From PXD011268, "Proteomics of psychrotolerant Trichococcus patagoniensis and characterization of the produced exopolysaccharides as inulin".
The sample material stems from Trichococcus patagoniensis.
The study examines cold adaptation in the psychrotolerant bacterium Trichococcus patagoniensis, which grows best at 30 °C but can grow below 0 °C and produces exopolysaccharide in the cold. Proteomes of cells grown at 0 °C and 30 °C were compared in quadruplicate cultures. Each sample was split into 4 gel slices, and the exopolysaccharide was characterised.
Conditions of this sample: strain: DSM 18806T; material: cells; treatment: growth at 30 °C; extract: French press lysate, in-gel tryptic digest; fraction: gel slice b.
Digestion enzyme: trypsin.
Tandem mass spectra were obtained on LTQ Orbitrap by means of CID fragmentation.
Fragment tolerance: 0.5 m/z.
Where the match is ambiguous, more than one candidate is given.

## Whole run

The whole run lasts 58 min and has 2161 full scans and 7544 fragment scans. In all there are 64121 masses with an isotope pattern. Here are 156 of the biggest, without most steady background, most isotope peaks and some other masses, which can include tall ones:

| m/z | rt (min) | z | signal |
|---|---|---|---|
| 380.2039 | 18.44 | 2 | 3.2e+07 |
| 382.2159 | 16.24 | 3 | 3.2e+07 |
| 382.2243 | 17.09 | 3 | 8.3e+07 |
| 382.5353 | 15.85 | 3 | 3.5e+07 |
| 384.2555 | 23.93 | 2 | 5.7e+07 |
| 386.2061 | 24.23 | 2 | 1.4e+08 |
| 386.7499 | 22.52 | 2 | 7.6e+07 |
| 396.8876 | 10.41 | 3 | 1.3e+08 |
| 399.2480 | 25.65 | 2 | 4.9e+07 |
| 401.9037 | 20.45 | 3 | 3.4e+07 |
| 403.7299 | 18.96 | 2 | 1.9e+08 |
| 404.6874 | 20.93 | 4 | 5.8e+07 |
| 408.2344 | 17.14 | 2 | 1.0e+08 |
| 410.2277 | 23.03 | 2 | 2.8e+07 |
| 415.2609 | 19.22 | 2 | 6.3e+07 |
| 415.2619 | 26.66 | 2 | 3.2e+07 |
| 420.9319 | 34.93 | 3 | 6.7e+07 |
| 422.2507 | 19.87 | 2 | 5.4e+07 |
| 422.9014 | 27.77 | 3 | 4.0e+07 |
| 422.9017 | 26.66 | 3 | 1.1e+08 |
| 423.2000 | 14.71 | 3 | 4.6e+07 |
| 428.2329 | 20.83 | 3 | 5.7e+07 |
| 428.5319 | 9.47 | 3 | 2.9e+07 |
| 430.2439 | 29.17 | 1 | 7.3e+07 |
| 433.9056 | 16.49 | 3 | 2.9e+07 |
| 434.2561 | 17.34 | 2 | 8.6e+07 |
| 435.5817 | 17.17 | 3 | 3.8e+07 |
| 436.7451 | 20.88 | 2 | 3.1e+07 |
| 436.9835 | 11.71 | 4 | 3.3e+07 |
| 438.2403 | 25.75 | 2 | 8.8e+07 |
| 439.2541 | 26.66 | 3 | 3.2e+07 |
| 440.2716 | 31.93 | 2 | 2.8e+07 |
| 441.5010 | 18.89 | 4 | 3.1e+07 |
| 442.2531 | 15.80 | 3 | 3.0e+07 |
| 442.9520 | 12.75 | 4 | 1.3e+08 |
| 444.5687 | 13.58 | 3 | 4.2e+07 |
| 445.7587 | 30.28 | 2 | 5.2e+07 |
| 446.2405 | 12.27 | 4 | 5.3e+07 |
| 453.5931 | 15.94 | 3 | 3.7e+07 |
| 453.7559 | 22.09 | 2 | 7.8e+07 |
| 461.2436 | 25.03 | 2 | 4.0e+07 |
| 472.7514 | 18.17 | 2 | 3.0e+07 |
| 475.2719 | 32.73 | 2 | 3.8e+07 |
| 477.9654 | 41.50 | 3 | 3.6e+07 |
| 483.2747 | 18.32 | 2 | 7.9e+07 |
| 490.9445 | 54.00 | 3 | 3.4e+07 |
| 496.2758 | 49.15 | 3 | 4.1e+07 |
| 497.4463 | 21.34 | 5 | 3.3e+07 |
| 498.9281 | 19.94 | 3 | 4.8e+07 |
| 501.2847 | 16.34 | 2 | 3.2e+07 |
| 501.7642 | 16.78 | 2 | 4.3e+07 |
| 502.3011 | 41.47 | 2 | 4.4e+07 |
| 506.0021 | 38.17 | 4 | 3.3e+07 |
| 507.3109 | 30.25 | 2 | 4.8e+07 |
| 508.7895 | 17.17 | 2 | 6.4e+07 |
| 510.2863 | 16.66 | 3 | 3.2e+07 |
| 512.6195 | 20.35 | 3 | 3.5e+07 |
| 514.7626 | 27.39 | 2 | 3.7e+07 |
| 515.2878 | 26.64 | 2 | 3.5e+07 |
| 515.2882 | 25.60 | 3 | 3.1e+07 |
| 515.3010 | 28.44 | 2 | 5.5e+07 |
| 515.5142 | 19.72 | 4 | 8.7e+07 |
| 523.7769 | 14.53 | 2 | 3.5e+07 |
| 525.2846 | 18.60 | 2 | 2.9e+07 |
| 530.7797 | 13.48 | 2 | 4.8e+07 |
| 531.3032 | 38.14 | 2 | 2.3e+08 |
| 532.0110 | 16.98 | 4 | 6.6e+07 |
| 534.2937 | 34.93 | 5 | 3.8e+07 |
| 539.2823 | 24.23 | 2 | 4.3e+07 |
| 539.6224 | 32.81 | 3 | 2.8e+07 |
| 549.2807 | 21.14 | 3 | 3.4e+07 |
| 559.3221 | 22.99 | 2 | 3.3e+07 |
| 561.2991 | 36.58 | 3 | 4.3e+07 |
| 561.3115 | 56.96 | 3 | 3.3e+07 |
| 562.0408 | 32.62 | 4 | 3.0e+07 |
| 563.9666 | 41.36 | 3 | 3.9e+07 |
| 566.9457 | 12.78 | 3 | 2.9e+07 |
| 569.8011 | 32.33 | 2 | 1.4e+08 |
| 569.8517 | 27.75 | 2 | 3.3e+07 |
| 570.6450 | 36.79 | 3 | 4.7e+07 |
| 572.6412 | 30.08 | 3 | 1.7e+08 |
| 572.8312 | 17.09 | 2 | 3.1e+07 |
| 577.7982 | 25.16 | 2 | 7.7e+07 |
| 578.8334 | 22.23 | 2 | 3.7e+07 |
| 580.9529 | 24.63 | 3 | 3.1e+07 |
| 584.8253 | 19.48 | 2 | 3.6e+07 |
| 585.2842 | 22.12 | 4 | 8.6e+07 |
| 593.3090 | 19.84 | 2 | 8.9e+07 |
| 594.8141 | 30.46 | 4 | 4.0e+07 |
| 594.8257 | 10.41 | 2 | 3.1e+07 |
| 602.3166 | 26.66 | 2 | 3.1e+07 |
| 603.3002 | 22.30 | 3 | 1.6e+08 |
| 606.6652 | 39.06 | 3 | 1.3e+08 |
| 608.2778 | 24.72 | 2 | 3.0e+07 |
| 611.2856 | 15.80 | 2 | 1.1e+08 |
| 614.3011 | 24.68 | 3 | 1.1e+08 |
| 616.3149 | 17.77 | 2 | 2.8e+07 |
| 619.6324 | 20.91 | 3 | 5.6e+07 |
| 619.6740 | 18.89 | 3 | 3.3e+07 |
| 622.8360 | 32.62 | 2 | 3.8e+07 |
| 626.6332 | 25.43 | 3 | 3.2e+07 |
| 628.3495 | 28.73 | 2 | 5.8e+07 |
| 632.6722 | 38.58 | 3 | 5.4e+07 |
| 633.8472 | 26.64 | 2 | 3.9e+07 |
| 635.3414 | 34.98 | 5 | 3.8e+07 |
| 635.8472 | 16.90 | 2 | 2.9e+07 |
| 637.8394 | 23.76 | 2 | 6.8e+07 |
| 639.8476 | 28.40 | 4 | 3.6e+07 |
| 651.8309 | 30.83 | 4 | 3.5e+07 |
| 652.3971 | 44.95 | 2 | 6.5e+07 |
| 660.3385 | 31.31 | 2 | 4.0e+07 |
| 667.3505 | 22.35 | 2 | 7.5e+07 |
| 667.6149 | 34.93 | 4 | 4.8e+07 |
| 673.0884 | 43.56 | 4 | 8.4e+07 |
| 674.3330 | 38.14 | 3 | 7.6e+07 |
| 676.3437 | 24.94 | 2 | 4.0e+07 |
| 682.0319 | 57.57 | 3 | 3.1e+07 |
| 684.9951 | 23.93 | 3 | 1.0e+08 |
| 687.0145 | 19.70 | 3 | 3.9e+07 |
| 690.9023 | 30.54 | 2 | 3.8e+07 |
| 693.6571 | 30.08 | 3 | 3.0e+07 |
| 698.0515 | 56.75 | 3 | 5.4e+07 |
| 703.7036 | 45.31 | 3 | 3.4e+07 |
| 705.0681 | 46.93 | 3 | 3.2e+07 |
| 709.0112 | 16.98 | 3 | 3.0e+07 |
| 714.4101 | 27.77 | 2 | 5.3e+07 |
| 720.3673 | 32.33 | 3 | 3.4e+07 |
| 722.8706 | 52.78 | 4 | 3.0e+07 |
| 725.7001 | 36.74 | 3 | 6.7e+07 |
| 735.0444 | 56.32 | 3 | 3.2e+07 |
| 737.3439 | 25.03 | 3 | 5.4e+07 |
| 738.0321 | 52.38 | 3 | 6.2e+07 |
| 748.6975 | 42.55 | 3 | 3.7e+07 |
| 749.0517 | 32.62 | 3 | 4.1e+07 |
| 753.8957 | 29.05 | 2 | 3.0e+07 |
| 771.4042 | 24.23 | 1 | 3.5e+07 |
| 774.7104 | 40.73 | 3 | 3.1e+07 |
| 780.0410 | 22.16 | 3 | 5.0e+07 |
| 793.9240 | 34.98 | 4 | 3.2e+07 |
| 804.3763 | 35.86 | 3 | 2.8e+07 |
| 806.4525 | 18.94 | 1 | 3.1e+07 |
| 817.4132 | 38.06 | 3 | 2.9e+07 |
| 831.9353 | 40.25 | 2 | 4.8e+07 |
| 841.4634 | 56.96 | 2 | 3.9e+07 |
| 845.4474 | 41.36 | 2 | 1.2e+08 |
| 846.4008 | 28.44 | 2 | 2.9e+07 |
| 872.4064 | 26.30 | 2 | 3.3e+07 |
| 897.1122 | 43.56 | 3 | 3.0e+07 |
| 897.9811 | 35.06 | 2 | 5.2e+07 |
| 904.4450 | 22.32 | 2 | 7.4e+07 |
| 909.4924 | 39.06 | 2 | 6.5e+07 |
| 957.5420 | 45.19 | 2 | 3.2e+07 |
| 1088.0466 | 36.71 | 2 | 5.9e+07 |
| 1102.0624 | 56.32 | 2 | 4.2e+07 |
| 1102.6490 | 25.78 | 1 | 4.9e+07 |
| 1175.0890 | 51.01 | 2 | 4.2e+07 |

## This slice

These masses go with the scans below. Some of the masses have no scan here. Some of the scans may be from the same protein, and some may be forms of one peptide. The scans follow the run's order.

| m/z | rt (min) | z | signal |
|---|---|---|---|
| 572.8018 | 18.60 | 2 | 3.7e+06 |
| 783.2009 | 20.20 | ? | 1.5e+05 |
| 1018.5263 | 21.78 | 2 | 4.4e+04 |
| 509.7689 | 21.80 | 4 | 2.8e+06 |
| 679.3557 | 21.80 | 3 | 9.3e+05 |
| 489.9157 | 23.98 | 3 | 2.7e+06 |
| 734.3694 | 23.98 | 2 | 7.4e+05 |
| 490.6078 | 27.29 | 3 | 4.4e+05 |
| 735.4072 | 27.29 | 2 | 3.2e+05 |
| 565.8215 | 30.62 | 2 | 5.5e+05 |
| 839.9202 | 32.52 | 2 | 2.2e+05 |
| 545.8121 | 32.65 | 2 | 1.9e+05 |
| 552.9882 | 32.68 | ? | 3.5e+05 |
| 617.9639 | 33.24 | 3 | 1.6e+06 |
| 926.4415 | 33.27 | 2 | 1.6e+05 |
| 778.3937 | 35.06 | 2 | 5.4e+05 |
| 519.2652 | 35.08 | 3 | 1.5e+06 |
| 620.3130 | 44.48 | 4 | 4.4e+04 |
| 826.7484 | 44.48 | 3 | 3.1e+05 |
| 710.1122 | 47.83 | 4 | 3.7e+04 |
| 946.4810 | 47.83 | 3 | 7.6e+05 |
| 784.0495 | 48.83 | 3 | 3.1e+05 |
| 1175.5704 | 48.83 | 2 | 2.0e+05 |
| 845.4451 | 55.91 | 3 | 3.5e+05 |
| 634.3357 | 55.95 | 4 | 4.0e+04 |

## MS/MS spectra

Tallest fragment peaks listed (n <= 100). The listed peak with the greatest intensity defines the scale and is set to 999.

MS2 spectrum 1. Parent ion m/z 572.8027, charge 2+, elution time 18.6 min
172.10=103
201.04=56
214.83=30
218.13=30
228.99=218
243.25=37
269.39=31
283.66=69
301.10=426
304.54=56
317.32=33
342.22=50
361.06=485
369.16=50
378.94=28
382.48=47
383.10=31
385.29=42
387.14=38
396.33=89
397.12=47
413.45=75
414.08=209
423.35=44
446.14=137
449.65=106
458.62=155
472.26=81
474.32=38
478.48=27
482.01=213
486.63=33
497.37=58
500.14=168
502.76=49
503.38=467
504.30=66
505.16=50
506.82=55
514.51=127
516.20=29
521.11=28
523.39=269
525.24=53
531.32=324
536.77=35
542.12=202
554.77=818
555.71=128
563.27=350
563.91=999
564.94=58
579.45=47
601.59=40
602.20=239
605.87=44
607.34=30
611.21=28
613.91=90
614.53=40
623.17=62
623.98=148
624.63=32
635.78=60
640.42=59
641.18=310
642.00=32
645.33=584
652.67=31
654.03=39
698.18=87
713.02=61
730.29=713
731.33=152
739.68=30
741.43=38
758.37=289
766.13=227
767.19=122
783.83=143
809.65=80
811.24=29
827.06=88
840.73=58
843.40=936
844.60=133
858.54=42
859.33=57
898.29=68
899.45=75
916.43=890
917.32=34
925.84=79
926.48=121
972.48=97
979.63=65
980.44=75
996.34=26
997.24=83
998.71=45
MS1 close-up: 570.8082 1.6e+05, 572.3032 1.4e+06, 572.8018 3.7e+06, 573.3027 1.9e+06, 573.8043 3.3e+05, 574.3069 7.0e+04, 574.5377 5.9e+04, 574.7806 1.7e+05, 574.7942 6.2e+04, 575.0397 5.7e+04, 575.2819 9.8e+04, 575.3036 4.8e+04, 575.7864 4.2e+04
Top hit: VEGTINGIGER
Est. probability: 99%
Assignments:
* 361.06 = y3
* 474.32 = y4
* 531.32 = y5
* 645.33 = y6
* 758.37 = y7
* 859.33 = y8
* 916.43 = y9
* 458.62 = y9²⁺
* 523.39 = y10²⁺
* 228.99 = b2
* 387.14 = b4
* 500.14 = b5
* 899.45 = y9-NH3
* 369.16 = b4-H2O
* 201.04 = a2
* 472.26 = a5
* 563.91 = parent-H2O²⁺
* 917.32 = y9 M+1

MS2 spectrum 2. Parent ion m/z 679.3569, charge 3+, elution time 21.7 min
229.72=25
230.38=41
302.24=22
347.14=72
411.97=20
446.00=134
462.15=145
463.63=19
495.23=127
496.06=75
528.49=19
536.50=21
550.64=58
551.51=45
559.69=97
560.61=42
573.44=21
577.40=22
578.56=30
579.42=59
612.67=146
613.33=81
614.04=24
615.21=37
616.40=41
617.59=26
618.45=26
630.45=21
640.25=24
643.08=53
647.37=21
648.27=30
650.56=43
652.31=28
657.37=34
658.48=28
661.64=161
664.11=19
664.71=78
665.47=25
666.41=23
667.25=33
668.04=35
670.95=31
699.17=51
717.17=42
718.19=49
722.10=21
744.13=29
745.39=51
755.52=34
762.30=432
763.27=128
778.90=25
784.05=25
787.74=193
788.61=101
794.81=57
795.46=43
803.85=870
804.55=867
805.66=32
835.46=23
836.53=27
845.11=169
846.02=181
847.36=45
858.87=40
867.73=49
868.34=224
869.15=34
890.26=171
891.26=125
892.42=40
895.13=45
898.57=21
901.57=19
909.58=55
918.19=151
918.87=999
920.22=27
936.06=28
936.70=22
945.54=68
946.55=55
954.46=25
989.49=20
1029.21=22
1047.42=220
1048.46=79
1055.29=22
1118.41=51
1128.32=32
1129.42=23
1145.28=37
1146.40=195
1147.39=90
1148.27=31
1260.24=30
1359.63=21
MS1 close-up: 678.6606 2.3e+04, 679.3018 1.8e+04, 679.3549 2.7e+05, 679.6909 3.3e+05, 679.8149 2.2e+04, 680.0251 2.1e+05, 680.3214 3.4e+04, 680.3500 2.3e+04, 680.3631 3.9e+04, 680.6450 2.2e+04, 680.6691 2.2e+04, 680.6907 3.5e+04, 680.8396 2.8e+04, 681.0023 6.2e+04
Top hit: SITKPIYDEVKGQDDVTK
Est. probability: 99%
Assignments:
* 347.14 = y3
* 462.15 = y4
* 762.30 = y7
* 890.26 = y8
* 446.00 = y8²⁺
* 989.49 = y9
* 495.23 = y9²⁺
* 1118.41 = y10
* 559.69 = y10²⁺
* 803.85 = y14²⁺
* 868.34 = y15²⁺
* 918.87 = y16²⁺
* 612.67 = y16³⁺
* 640.25 = b6
* 1047.42 = b9
* 1146.40 = b10
* 787.74 = b14²⁺
* 845.11 = b15²⁺
* 945.54 = b17²⁺
* 763.27 = y7 M+1
* 891.26 = y8 M+1
* 1048.46 = b9 M+1
* 1147.39 = b10 M+1

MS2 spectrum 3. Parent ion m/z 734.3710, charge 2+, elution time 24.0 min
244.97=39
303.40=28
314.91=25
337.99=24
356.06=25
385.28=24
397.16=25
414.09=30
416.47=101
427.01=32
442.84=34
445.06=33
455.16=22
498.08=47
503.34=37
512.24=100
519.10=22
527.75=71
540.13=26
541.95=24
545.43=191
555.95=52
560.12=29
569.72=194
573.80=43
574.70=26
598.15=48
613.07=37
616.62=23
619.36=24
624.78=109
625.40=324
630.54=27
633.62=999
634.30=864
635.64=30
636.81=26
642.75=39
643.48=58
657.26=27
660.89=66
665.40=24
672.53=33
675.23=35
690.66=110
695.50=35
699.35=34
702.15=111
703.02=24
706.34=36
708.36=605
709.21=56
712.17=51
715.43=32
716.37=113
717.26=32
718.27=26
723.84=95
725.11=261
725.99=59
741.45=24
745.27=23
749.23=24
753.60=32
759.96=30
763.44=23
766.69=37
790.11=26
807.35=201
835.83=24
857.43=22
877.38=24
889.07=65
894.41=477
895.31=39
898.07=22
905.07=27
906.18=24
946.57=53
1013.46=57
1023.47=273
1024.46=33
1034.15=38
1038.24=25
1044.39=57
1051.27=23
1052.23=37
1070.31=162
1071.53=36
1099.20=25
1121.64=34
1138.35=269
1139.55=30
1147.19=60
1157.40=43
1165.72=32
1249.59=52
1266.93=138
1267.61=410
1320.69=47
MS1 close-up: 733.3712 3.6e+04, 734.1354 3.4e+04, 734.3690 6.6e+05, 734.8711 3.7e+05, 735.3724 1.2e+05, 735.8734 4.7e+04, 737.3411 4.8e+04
Top hit: SIEDESVYELKR
Est. probability: 99%
Assignments:
* 416.47 = y3
* 545.43 = y4
* 708.36 = y5
* 807.35 = y6
* 894.41 = y7
* 1023.47 = y8
* 512.24 = y8²⁺
* 1138.35 = y9
* 569.72 = y9²⁺
* 1267.61 = y10
* 634.30 = y10²⁺
* 690.66 = y11²⁺
* 445.06 = b4
* 1052.23 = b9
* 877.38 = y7-NH3
* 1249.59 = y10-H2O
* 625.40 = y10-H2O²⁺
* 427.01 = b4-H2O
* 725.11 = parent-H2O²⁺
* 709.21 = y5 M+1

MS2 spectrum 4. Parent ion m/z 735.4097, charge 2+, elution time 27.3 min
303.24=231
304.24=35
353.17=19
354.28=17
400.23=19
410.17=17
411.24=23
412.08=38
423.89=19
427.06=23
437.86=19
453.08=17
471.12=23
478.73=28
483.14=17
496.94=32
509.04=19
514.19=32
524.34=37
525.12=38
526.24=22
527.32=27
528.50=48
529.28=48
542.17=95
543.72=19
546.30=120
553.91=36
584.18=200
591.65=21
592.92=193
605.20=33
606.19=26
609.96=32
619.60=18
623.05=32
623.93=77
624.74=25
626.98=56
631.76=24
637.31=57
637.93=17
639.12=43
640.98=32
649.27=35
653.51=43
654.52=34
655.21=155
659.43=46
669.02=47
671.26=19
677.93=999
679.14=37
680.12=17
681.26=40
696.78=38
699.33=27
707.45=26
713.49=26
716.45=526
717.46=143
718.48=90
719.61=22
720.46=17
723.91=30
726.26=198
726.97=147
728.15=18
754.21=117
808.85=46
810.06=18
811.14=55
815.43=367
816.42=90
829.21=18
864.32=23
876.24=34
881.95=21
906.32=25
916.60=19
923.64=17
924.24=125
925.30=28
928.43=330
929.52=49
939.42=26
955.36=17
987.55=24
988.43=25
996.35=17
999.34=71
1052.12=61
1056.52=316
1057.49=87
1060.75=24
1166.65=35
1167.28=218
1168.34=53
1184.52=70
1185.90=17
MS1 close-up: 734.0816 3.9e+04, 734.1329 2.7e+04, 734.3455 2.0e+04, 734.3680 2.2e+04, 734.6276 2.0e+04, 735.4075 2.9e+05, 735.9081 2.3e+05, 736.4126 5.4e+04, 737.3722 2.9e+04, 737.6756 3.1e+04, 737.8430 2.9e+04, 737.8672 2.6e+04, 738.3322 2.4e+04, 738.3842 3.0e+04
Top hit: DGIQGAIVGIQDKR
Est. probability: 99%
Assignments:
* 303.24 = y2
* 546.30 = y4
* 659.43 = y5
* 716.45 = y6
* 815.43 = y7
* 928.43 = y8
* 1056.52 = y10
* 1184.52 = y11
* 592.92 = y11²⁺
* 677.93 = y13²⁺
* 471.12 = b5
* 542.17 = b6
* 655.21 = b7
* 754.21 = b8
* 924.24 = b10
* 1167.28 = b12
* 699.33 = y6-NH3
* 525.12 = b6-NH3
* 637.31 = b7-H2O
* 906.32 = b10-H2O
* 514.19 = a6
* 726.26 = parent-H2O²⁺
* 717.46 = y6 M+1
* 816.42 = y7 M+1
* 925.30 = b10 M+1
* 929.52 = y8 M+1
* 1057.49 = y10 M+1
* 1168.34 = b12 M+1

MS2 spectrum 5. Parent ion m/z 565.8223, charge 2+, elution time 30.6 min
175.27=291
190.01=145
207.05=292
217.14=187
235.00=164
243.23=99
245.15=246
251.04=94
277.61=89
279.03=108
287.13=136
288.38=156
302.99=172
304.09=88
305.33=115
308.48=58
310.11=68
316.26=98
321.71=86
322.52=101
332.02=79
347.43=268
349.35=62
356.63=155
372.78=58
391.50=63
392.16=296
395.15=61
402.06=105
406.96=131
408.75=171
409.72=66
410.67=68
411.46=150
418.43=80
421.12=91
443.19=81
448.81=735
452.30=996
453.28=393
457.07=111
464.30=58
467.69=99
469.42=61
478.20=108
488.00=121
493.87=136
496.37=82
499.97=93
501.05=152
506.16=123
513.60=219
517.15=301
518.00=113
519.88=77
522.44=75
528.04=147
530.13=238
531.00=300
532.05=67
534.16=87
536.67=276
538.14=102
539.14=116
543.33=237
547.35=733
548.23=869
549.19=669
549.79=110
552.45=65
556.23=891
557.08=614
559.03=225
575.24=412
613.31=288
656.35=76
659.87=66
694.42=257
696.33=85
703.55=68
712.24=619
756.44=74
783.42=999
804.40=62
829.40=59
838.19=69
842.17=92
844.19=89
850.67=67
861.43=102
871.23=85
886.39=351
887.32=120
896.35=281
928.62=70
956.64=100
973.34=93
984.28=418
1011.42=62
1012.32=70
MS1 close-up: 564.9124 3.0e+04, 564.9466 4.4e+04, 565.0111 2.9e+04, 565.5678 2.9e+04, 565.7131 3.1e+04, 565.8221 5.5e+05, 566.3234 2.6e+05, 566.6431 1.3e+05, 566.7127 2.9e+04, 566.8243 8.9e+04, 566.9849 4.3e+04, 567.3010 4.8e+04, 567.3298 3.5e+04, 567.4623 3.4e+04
Top hit: SFLAHPAFIK
Est. probability: 99%
Assignments:
* 406.96 = y3
* 478.20 = y4
* 575.24 = y5
* 712.24 = y6
* 356.63 = y6²⁺
* 783.42 = y7
* 392.16 = y7²⁺
* 896.35 = y8
* 448.81 = y8²⁺
* 522.44 = y9²⁺
* 235.00 = b2
* 556.23 = b5
* 871.23 = b8
* 984.28 = b9
* 538.14 = b5-H2O
* 207.05 = a2

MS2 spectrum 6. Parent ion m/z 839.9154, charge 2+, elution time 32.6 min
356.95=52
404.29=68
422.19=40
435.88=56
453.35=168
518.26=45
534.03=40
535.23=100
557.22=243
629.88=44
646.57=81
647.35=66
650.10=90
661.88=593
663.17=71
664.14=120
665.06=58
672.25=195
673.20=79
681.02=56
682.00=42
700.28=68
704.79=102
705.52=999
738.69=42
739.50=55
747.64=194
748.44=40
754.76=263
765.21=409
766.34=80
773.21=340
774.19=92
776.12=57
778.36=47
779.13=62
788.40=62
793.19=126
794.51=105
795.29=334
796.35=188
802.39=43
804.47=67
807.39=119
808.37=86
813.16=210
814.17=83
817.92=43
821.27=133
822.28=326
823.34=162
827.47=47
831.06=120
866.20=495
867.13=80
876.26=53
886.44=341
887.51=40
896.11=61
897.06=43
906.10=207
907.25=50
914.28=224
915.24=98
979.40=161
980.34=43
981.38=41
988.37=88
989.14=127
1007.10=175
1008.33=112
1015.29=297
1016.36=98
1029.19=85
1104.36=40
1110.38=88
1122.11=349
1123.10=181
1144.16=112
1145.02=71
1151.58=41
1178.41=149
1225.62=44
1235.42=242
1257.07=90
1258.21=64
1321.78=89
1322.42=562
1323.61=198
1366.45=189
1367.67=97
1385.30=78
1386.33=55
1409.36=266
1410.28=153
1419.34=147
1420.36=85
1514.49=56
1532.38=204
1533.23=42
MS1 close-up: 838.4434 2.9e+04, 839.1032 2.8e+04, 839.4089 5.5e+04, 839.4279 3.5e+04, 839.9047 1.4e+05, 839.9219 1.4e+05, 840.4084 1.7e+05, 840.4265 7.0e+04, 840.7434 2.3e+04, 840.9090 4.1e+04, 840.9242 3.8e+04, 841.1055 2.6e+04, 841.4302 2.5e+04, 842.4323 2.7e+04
Top hit: IAQMGYEITDPAEIK
Est. probability: 90%
Assignments:
* 557.22 = y5
* 672.25 = y6
* 773.21 = y7
* 886.44 = y8
* 1015.29 = y9
* 1178.41 = y10
* 1235.42 = y11
* 1366.45 = y12
* 747.64 = y13²⁺
* 664.14 = b6
* 793.19 = b7
* 906.10 = b8
* 1122.11 = b10
* 1419.34 = b13
* 1532.38 = b14
* 776.12 = b7-NH3
* 1104.36 = b10-H2O
* 1514.49 = b14-H2O
* 831.06 = parent-H2O²⁺
* 665.06 = b6 M+1
* 673.20 = y6 M+1
* 774.19 = y7 M+1
* 887.51 = y8 M+1
* 907.25 = b8 M+1
* 1016.36 = y9 M+1
* 1123.10 = b10 M+1
* 1420.36 = b13 M+1
* 1533.23 = b14 M+1

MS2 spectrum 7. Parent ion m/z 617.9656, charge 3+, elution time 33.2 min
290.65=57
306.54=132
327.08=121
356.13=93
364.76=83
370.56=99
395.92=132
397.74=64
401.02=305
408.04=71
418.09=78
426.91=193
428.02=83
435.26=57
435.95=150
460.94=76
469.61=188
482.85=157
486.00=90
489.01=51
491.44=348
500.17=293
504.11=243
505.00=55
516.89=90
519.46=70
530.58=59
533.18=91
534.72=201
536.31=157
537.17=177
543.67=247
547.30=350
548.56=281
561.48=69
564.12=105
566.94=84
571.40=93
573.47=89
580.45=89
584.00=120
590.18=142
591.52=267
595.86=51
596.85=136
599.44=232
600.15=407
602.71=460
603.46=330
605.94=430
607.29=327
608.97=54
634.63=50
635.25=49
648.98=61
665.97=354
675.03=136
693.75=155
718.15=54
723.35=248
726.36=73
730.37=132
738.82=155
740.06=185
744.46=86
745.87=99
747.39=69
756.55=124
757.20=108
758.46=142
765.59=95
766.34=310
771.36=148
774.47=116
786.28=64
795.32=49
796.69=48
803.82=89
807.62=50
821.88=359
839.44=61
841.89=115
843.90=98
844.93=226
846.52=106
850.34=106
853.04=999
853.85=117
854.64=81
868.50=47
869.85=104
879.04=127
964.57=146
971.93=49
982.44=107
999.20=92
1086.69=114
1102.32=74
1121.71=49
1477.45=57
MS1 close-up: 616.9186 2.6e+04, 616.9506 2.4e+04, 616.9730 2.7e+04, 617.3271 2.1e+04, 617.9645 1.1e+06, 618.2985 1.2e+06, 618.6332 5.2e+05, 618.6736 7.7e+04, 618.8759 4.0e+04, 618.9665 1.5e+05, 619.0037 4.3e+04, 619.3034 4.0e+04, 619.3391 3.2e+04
Top hit: FHAENGTLESYVEEVK
Est. probability: 99%
Assignments:
* 504.11 = y4
* 603.46 = y5
* 766.34 = y6
* 982.44 = y8
* 548.56 = y9²⁺
* 853.04 = y15²⁺
* 356.13 = b3
* 757.20 = b7
* 435.95 = b8²⁺
* 500.17 = b9²⁺
* 543.67 = b10²⁺
* 675.03 = b12²⁺
* 1477.45 = b13
* 803.82 = b14²⁺
* 534.72 = b10-H2O²⁺
* 665.97 = b12-H2O²⁺
* 730.37 = b13-H2O²⁺
* 491.44 = y8²⁺ or b9-H2O²⁺
* 505.00 = y4 M+1

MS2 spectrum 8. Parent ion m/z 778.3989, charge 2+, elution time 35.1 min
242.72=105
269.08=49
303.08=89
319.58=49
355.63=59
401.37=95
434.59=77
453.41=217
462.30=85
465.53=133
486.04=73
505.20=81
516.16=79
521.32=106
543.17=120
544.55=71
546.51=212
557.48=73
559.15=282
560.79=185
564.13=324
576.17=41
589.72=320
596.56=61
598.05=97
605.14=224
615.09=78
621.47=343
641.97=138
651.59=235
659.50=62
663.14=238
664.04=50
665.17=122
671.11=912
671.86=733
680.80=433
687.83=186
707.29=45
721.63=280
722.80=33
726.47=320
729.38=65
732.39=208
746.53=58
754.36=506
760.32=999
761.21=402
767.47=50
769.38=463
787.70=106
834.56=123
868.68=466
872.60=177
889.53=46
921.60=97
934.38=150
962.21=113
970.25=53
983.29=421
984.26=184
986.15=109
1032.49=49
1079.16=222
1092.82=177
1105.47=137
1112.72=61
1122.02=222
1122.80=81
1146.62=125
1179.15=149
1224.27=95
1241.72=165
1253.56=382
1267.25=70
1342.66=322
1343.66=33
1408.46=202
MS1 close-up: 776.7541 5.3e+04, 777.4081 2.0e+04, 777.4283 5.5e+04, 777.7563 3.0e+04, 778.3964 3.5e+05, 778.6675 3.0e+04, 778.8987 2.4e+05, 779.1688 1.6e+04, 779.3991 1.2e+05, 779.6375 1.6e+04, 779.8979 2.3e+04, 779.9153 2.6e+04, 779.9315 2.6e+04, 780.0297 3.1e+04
Top hit: NVTEEDIHALMVGK
Est. probability: 99%
Assignments:
* 303.08 = y3
* 868.68 = y8
* 983.29 = y9
* 1112.72 = y10
* 1241.72 = y11
* 621.47 = y11²⁺
* 1342.66 = y12
* 721.63 = y13²⁺
* 505.20 = b9²⁺
* 1253.56 = b11
* 1105.47 = b10-NH3
* 769.38 = parent-H2O²⁺
* 984.26 = y9 M+1
* 1343.66 = y12 M+1

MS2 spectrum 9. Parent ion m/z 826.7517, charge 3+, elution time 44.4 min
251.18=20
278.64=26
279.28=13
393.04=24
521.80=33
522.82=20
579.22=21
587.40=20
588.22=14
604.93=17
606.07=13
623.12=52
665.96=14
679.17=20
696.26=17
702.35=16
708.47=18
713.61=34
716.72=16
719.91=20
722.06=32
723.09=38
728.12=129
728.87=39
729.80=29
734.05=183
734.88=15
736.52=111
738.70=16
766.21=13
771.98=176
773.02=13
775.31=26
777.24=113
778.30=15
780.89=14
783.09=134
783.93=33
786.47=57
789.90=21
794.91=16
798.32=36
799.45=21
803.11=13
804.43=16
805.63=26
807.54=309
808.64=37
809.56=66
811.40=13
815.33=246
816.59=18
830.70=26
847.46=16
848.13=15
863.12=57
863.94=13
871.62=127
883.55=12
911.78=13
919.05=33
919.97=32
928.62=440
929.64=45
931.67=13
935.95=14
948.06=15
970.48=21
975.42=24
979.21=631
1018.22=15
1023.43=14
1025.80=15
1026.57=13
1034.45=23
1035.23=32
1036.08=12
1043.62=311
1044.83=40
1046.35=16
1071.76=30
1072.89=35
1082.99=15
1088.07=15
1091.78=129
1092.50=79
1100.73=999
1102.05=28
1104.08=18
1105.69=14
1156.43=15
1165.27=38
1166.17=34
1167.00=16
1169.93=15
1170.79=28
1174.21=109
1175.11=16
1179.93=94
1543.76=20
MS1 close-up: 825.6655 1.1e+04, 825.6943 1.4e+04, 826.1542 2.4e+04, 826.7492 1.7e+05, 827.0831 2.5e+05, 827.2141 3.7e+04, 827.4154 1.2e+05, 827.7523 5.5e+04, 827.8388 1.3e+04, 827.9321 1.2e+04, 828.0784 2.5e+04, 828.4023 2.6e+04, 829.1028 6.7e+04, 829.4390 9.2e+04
Top hit: MFNETNQAADLSDILGIENVRK
Est. probability: 99%
Assignments:
* 815.33 = y7
* 736.52 = y13²⁺
* 771.98 = y14²⁺
* 807.54 = y15²⁺
* 871.62 = y16²⁺
* 979.21 = y18²⁺
* 1043.62 = y19²⁺
* 1100.73 = y20²⁺
* 734.05 = y20³⁺
* 1174.21 = y21²⁺
* 783.09 = y21³⁺
* 393.04 = b3
* 623.12 = b5
* 1034.45 = y19-H2O²⁺
* 777.24 = y21-H2O³⁺
* 728.12 = y20-H2O³⁺ or y13-NH3²⁺
* 928.62 = y17²⁺ or y8
* 1091.78 = y20-H2O²⁺ or y20-NH3²⁺

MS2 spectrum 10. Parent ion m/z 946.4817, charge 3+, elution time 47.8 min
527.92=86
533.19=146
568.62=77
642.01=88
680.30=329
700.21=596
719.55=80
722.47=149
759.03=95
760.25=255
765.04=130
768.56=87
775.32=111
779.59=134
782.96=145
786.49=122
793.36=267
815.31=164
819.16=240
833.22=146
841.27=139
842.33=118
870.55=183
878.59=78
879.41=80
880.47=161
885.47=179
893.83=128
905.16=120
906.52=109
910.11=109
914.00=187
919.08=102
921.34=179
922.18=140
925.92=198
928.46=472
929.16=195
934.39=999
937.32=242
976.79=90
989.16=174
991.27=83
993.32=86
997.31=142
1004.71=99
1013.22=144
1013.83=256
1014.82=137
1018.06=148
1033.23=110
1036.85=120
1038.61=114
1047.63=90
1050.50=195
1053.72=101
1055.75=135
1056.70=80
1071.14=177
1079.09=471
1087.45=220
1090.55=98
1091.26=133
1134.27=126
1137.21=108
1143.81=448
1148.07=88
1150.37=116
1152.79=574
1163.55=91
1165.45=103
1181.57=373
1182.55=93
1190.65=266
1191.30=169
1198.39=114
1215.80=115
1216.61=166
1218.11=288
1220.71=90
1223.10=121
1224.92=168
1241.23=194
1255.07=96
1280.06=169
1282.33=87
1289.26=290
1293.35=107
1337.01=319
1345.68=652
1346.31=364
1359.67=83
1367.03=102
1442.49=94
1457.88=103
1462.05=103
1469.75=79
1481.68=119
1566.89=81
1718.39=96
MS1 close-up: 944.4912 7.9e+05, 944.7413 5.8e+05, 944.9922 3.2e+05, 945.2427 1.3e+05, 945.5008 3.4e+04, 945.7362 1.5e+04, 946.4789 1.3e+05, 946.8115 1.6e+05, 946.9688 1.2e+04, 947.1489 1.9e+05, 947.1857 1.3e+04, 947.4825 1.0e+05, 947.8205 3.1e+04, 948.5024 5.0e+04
Top hit: DGFGIKPLYYTTNTTDGSLLFGSEIK
Est. probability: 99%
Assignments:
* 533.19 = y5
* 680.30 = y6
* 793.36 = y7
* 906.52 = y8
* 993.32 = y9
* 1050.50 = y10
* 1165.45 = y11
* 1481.68 = y14
* 786.49 = b14²⁺
* 1152.79 = b21²⁺
* 1181.57 = b22²⁺
* 1346.31 = b25²⁺
* 568.62 = b10-H2O²⁺
* 1337.01 = b25-H2O²⁺

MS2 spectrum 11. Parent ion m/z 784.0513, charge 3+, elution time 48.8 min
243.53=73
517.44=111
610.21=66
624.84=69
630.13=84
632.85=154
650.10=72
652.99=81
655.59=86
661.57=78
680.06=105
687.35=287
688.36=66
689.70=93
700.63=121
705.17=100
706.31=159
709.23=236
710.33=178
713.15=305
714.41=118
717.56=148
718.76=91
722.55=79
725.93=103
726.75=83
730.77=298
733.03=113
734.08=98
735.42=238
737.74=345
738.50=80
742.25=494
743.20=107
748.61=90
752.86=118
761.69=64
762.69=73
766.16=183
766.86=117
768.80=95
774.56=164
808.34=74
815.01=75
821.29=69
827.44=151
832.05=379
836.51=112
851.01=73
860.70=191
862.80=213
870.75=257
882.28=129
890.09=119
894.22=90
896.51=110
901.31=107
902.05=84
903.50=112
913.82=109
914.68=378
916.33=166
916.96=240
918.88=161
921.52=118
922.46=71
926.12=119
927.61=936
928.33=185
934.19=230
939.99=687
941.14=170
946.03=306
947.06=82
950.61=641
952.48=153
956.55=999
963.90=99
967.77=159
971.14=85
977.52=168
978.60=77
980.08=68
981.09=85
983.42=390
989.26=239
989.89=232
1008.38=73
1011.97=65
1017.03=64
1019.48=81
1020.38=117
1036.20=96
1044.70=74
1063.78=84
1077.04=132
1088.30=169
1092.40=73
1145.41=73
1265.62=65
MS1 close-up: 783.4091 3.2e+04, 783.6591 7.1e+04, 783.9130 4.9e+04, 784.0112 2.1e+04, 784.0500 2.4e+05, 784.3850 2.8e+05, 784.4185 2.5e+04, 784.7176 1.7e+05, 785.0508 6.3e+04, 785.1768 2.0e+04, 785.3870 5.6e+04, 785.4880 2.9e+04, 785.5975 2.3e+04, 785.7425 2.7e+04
Top hit: MFNETNQAADLSDILGIENVR
Est. probability: 90%
Assignments:
* 517.44 = y4
* 687.35 = y6
* 914.68 = y17²⁺
* 832.05 = b15²⁺
* 896.51 = y8-NH3
* 688.36 = y6 M+1

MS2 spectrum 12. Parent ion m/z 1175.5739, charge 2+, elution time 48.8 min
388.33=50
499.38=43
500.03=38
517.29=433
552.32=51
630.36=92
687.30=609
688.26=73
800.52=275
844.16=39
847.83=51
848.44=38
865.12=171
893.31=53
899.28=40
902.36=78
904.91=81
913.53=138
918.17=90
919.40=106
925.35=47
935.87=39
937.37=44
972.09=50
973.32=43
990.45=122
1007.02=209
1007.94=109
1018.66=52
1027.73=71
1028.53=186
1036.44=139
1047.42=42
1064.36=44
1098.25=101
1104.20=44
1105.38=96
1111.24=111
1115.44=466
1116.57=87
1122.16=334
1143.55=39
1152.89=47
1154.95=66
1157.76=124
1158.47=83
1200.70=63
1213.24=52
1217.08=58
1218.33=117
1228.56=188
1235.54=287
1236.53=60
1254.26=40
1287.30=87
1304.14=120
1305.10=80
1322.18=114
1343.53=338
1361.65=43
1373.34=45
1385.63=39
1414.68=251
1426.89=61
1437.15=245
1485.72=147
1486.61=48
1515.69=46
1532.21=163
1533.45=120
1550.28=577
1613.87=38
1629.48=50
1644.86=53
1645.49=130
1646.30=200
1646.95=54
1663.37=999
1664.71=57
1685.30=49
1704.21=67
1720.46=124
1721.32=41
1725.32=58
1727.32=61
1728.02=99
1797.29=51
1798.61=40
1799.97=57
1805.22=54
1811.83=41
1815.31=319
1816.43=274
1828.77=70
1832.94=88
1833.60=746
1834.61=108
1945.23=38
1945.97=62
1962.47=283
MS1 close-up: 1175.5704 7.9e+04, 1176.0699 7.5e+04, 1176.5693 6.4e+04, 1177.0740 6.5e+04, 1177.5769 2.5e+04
Top hit: MFNETNQAADLSDILGIENVR
Est. probability: 99%
Assignments:
* 517.29 = y4
* 630.36 = y5
* 687.30 = y6
* 800.52 = y7
* 913.53 = y8
* 1028.53 = y9
* 1115.44 = y10
* 1228.56 = y11
* 1343.53 = y12
* 1414.68 = y13
* 1485.72 = y14
* 1613.87 = y15
* 1828.77 = y17
* 1036.44 = y19²⁺
* 865.12 = b7
* 1007.02 = b9
* 1122.16 = b10
* 1235.54 = b11
* 1322.18 = b12
* 1550.28 = b14
* 1663.37 = b15
* 1720.46 = b16
* 1833.60 = b17
* 500.03 = y4-NH3
* 1811.83 = y17-NH3
* 918.17 = b8-H2O
* 919.40 = b8-NH3
* 1104.20 = b10-H2O
* 1105.38 = b10-NH3
* 1218.33 = b11-NH3
* 1645.49 = b15-H2O
* 688.26 = y6 M+1
* 1007.94 = b9 M+1
* 1116.57 = y10 M+1
* 1236.53 = b11 M+1
* 1486.61 = y14 M+1
* 1721.32 = b16 M+1
* 1834.61 = b17 M+1

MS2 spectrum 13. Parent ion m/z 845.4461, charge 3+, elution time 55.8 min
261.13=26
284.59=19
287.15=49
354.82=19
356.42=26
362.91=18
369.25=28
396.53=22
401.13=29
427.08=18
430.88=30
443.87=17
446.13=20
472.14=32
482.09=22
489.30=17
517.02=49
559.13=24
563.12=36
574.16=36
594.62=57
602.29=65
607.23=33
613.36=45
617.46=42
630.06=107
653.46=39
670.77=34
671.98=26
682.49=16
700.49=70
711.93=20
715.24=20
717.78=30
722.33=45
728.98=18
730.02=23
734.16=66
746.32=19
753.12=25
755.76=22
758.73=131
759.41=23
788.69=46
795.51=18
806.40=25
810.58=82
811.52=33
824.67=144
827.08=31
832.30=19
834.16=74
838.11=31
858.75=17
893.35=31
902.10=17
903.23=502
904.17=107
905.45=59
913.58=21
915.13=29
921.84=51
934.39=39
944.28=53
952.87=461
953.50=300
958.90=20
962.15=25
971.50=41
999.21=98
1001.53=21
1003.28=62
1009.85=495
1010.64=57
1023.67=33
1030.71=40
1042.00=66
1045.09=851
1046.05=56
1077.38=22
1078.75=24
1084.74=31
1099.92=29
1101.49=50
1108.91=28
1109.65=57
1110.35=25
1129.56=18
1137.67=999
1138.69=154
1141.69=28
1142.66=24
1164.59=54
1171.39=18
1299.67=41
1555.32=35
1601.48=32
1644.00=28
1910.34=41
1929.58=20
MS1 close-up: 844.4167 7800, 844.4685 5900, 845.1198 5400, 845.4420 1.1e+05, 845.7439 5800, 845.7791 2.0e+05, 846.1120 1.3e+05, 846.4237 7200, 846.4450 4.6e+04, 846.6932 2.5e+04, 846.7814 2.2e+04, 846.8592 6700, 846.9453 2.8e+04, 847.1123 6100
Top hit: FIGQAIVWDEEEAVDILKPAYK
Est. probability: 99%
Assignments:
* 810.58 = y14²⁺
* 903.23 = y15²⁺
* 952.87 = y16²⁺
* 1009.85 = y17²⁺
* 1045.09 = y18²⁺
* 1137.67 = y20²⁺
* 758.73 = y20³⁺
* 261.13 = b2
* 1030.71 = b9
* 613.36 = b6-NH3

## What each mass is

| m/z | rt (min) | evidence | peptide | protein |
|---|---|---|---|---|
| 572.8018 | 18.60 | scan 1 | VEGTINGIGER | leuA |
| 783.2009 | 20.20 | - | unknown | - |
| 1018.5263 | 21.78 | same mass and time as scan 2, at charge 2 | SITKPIYDEVKGQDDVTK | asparagine synthase (glutamine-hydrolyzing) (A0A2T5IMF6) |
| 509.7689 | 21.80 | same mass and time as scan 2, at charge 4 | SITKPIYDEVKGQDDVTK | asparagine synthase (glutamine-hydrolyzing) (A0A2T5IMF6) |
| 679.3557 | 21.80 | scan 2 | SITKPIYDEVKGQDDVTK | asparagine synthase (glutamine-hydrolyzing) (A0A2T5IMF6) |
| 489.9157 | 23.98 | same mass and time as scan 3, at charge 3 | SIEDESVYELKR | leuA |
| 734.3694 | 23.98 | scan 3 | SIEDESVYELKR | leuA |
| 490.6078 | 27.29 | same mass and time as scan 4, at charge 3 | DGIQGAIVGIQDKR | leuA |
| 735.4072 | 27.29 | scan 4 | DGIQGAIVGIQDKR | leuA |
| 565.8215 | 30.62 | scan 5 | SFLAHPAFIK | asparagine synthase (glutamine-hydrolyzing) (A0A2T5IMF6) |
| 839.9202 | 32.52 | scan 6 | IAQMGYEITDPAEIK | leuA |
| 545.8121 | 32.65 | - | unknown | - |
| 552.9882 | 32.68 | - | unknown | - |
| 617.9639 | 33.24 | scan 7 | FHAENGTLESYVEEVK | asparagine synthase (glutamine-hydrolyzing) (A0A2T5IMF6) |
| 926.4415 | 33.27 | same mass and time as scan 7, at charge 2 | FHAENGTLESYVEEVK | asparagine synthase (glutamine-hydrolyzing) (A0A2T5IMF6) |
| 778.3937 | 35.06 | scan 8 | NVTEEDIHALMVGK | leuA |
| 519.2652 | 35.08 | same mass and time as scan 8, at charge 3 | NVTEEDIHALMVGK | leuA |
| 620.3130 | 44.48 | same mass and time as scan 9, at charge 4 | MFNETNQAADLSDILGIENVRK | asparagine synthase (glutamine-hydrolyzing) (A0A2T5IMF6) |
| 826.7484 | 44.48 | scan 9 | MFNETNQAADLSDILGIENVRK | asparagine synthase (glutamine-hydrolyzing) (A0A2T5IMF6) |
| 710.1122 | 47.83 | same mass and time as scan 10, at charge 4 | DGFGIKPLYYTTNTTDGSLLFGSEIK | asparagine synthase (glutamine-hydrolyzing) (A0A2T5IMF6) |
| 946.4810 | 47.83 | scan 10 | DGFGIKPLYYTTNTTDGSLLFGSEIK | asparagine synthase (glutamine-hydrolyzing) (A0A2T5IMF6) |
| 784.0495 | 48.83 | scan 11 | MFNETNQAADLSDILGIENVR | asparagine synthase (glutamine-hydrolyzing) (A0A2T5IMF6) |
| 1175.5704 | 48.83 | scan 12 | MFNETNQAADLSDILGIENVR | asparagine synthase (glutamine-hydrolyzing) (A0A2T5IMF6) |
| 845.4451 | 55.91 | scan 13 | FIGQAIVWDEEEAVDILKPAYK | asparagine synthase (glutamine-hydrolyzing) (A0A2T5IMF6) |
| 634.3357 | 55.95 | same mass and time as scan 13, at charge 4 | FIGQAIVWDEEEAVDILKPAYK | asparagine synthase (glutamine-hydrolyzing) (A0A2T5IMF6) |

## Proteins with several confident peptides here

- Scans 1, 3, 4, 6 and 8: 5 peptides of 2-isopropylmalate synthase (leuA, A0A2T5IAV5). These scans cover residues 227-237, 343-357, 372-397 and 405-418 of its 518 residues.
- Scans 2, 5, 7, 9, 10, 11, 12 and 13: 7 peptides of asparagine synthase (glutamine-hydrolyzing) (C8U37_106129, A0A2T5IMF6). These scans cover residues 140-175, 227-242, 292-313, 420-441 and 448-465 of its 625 residues.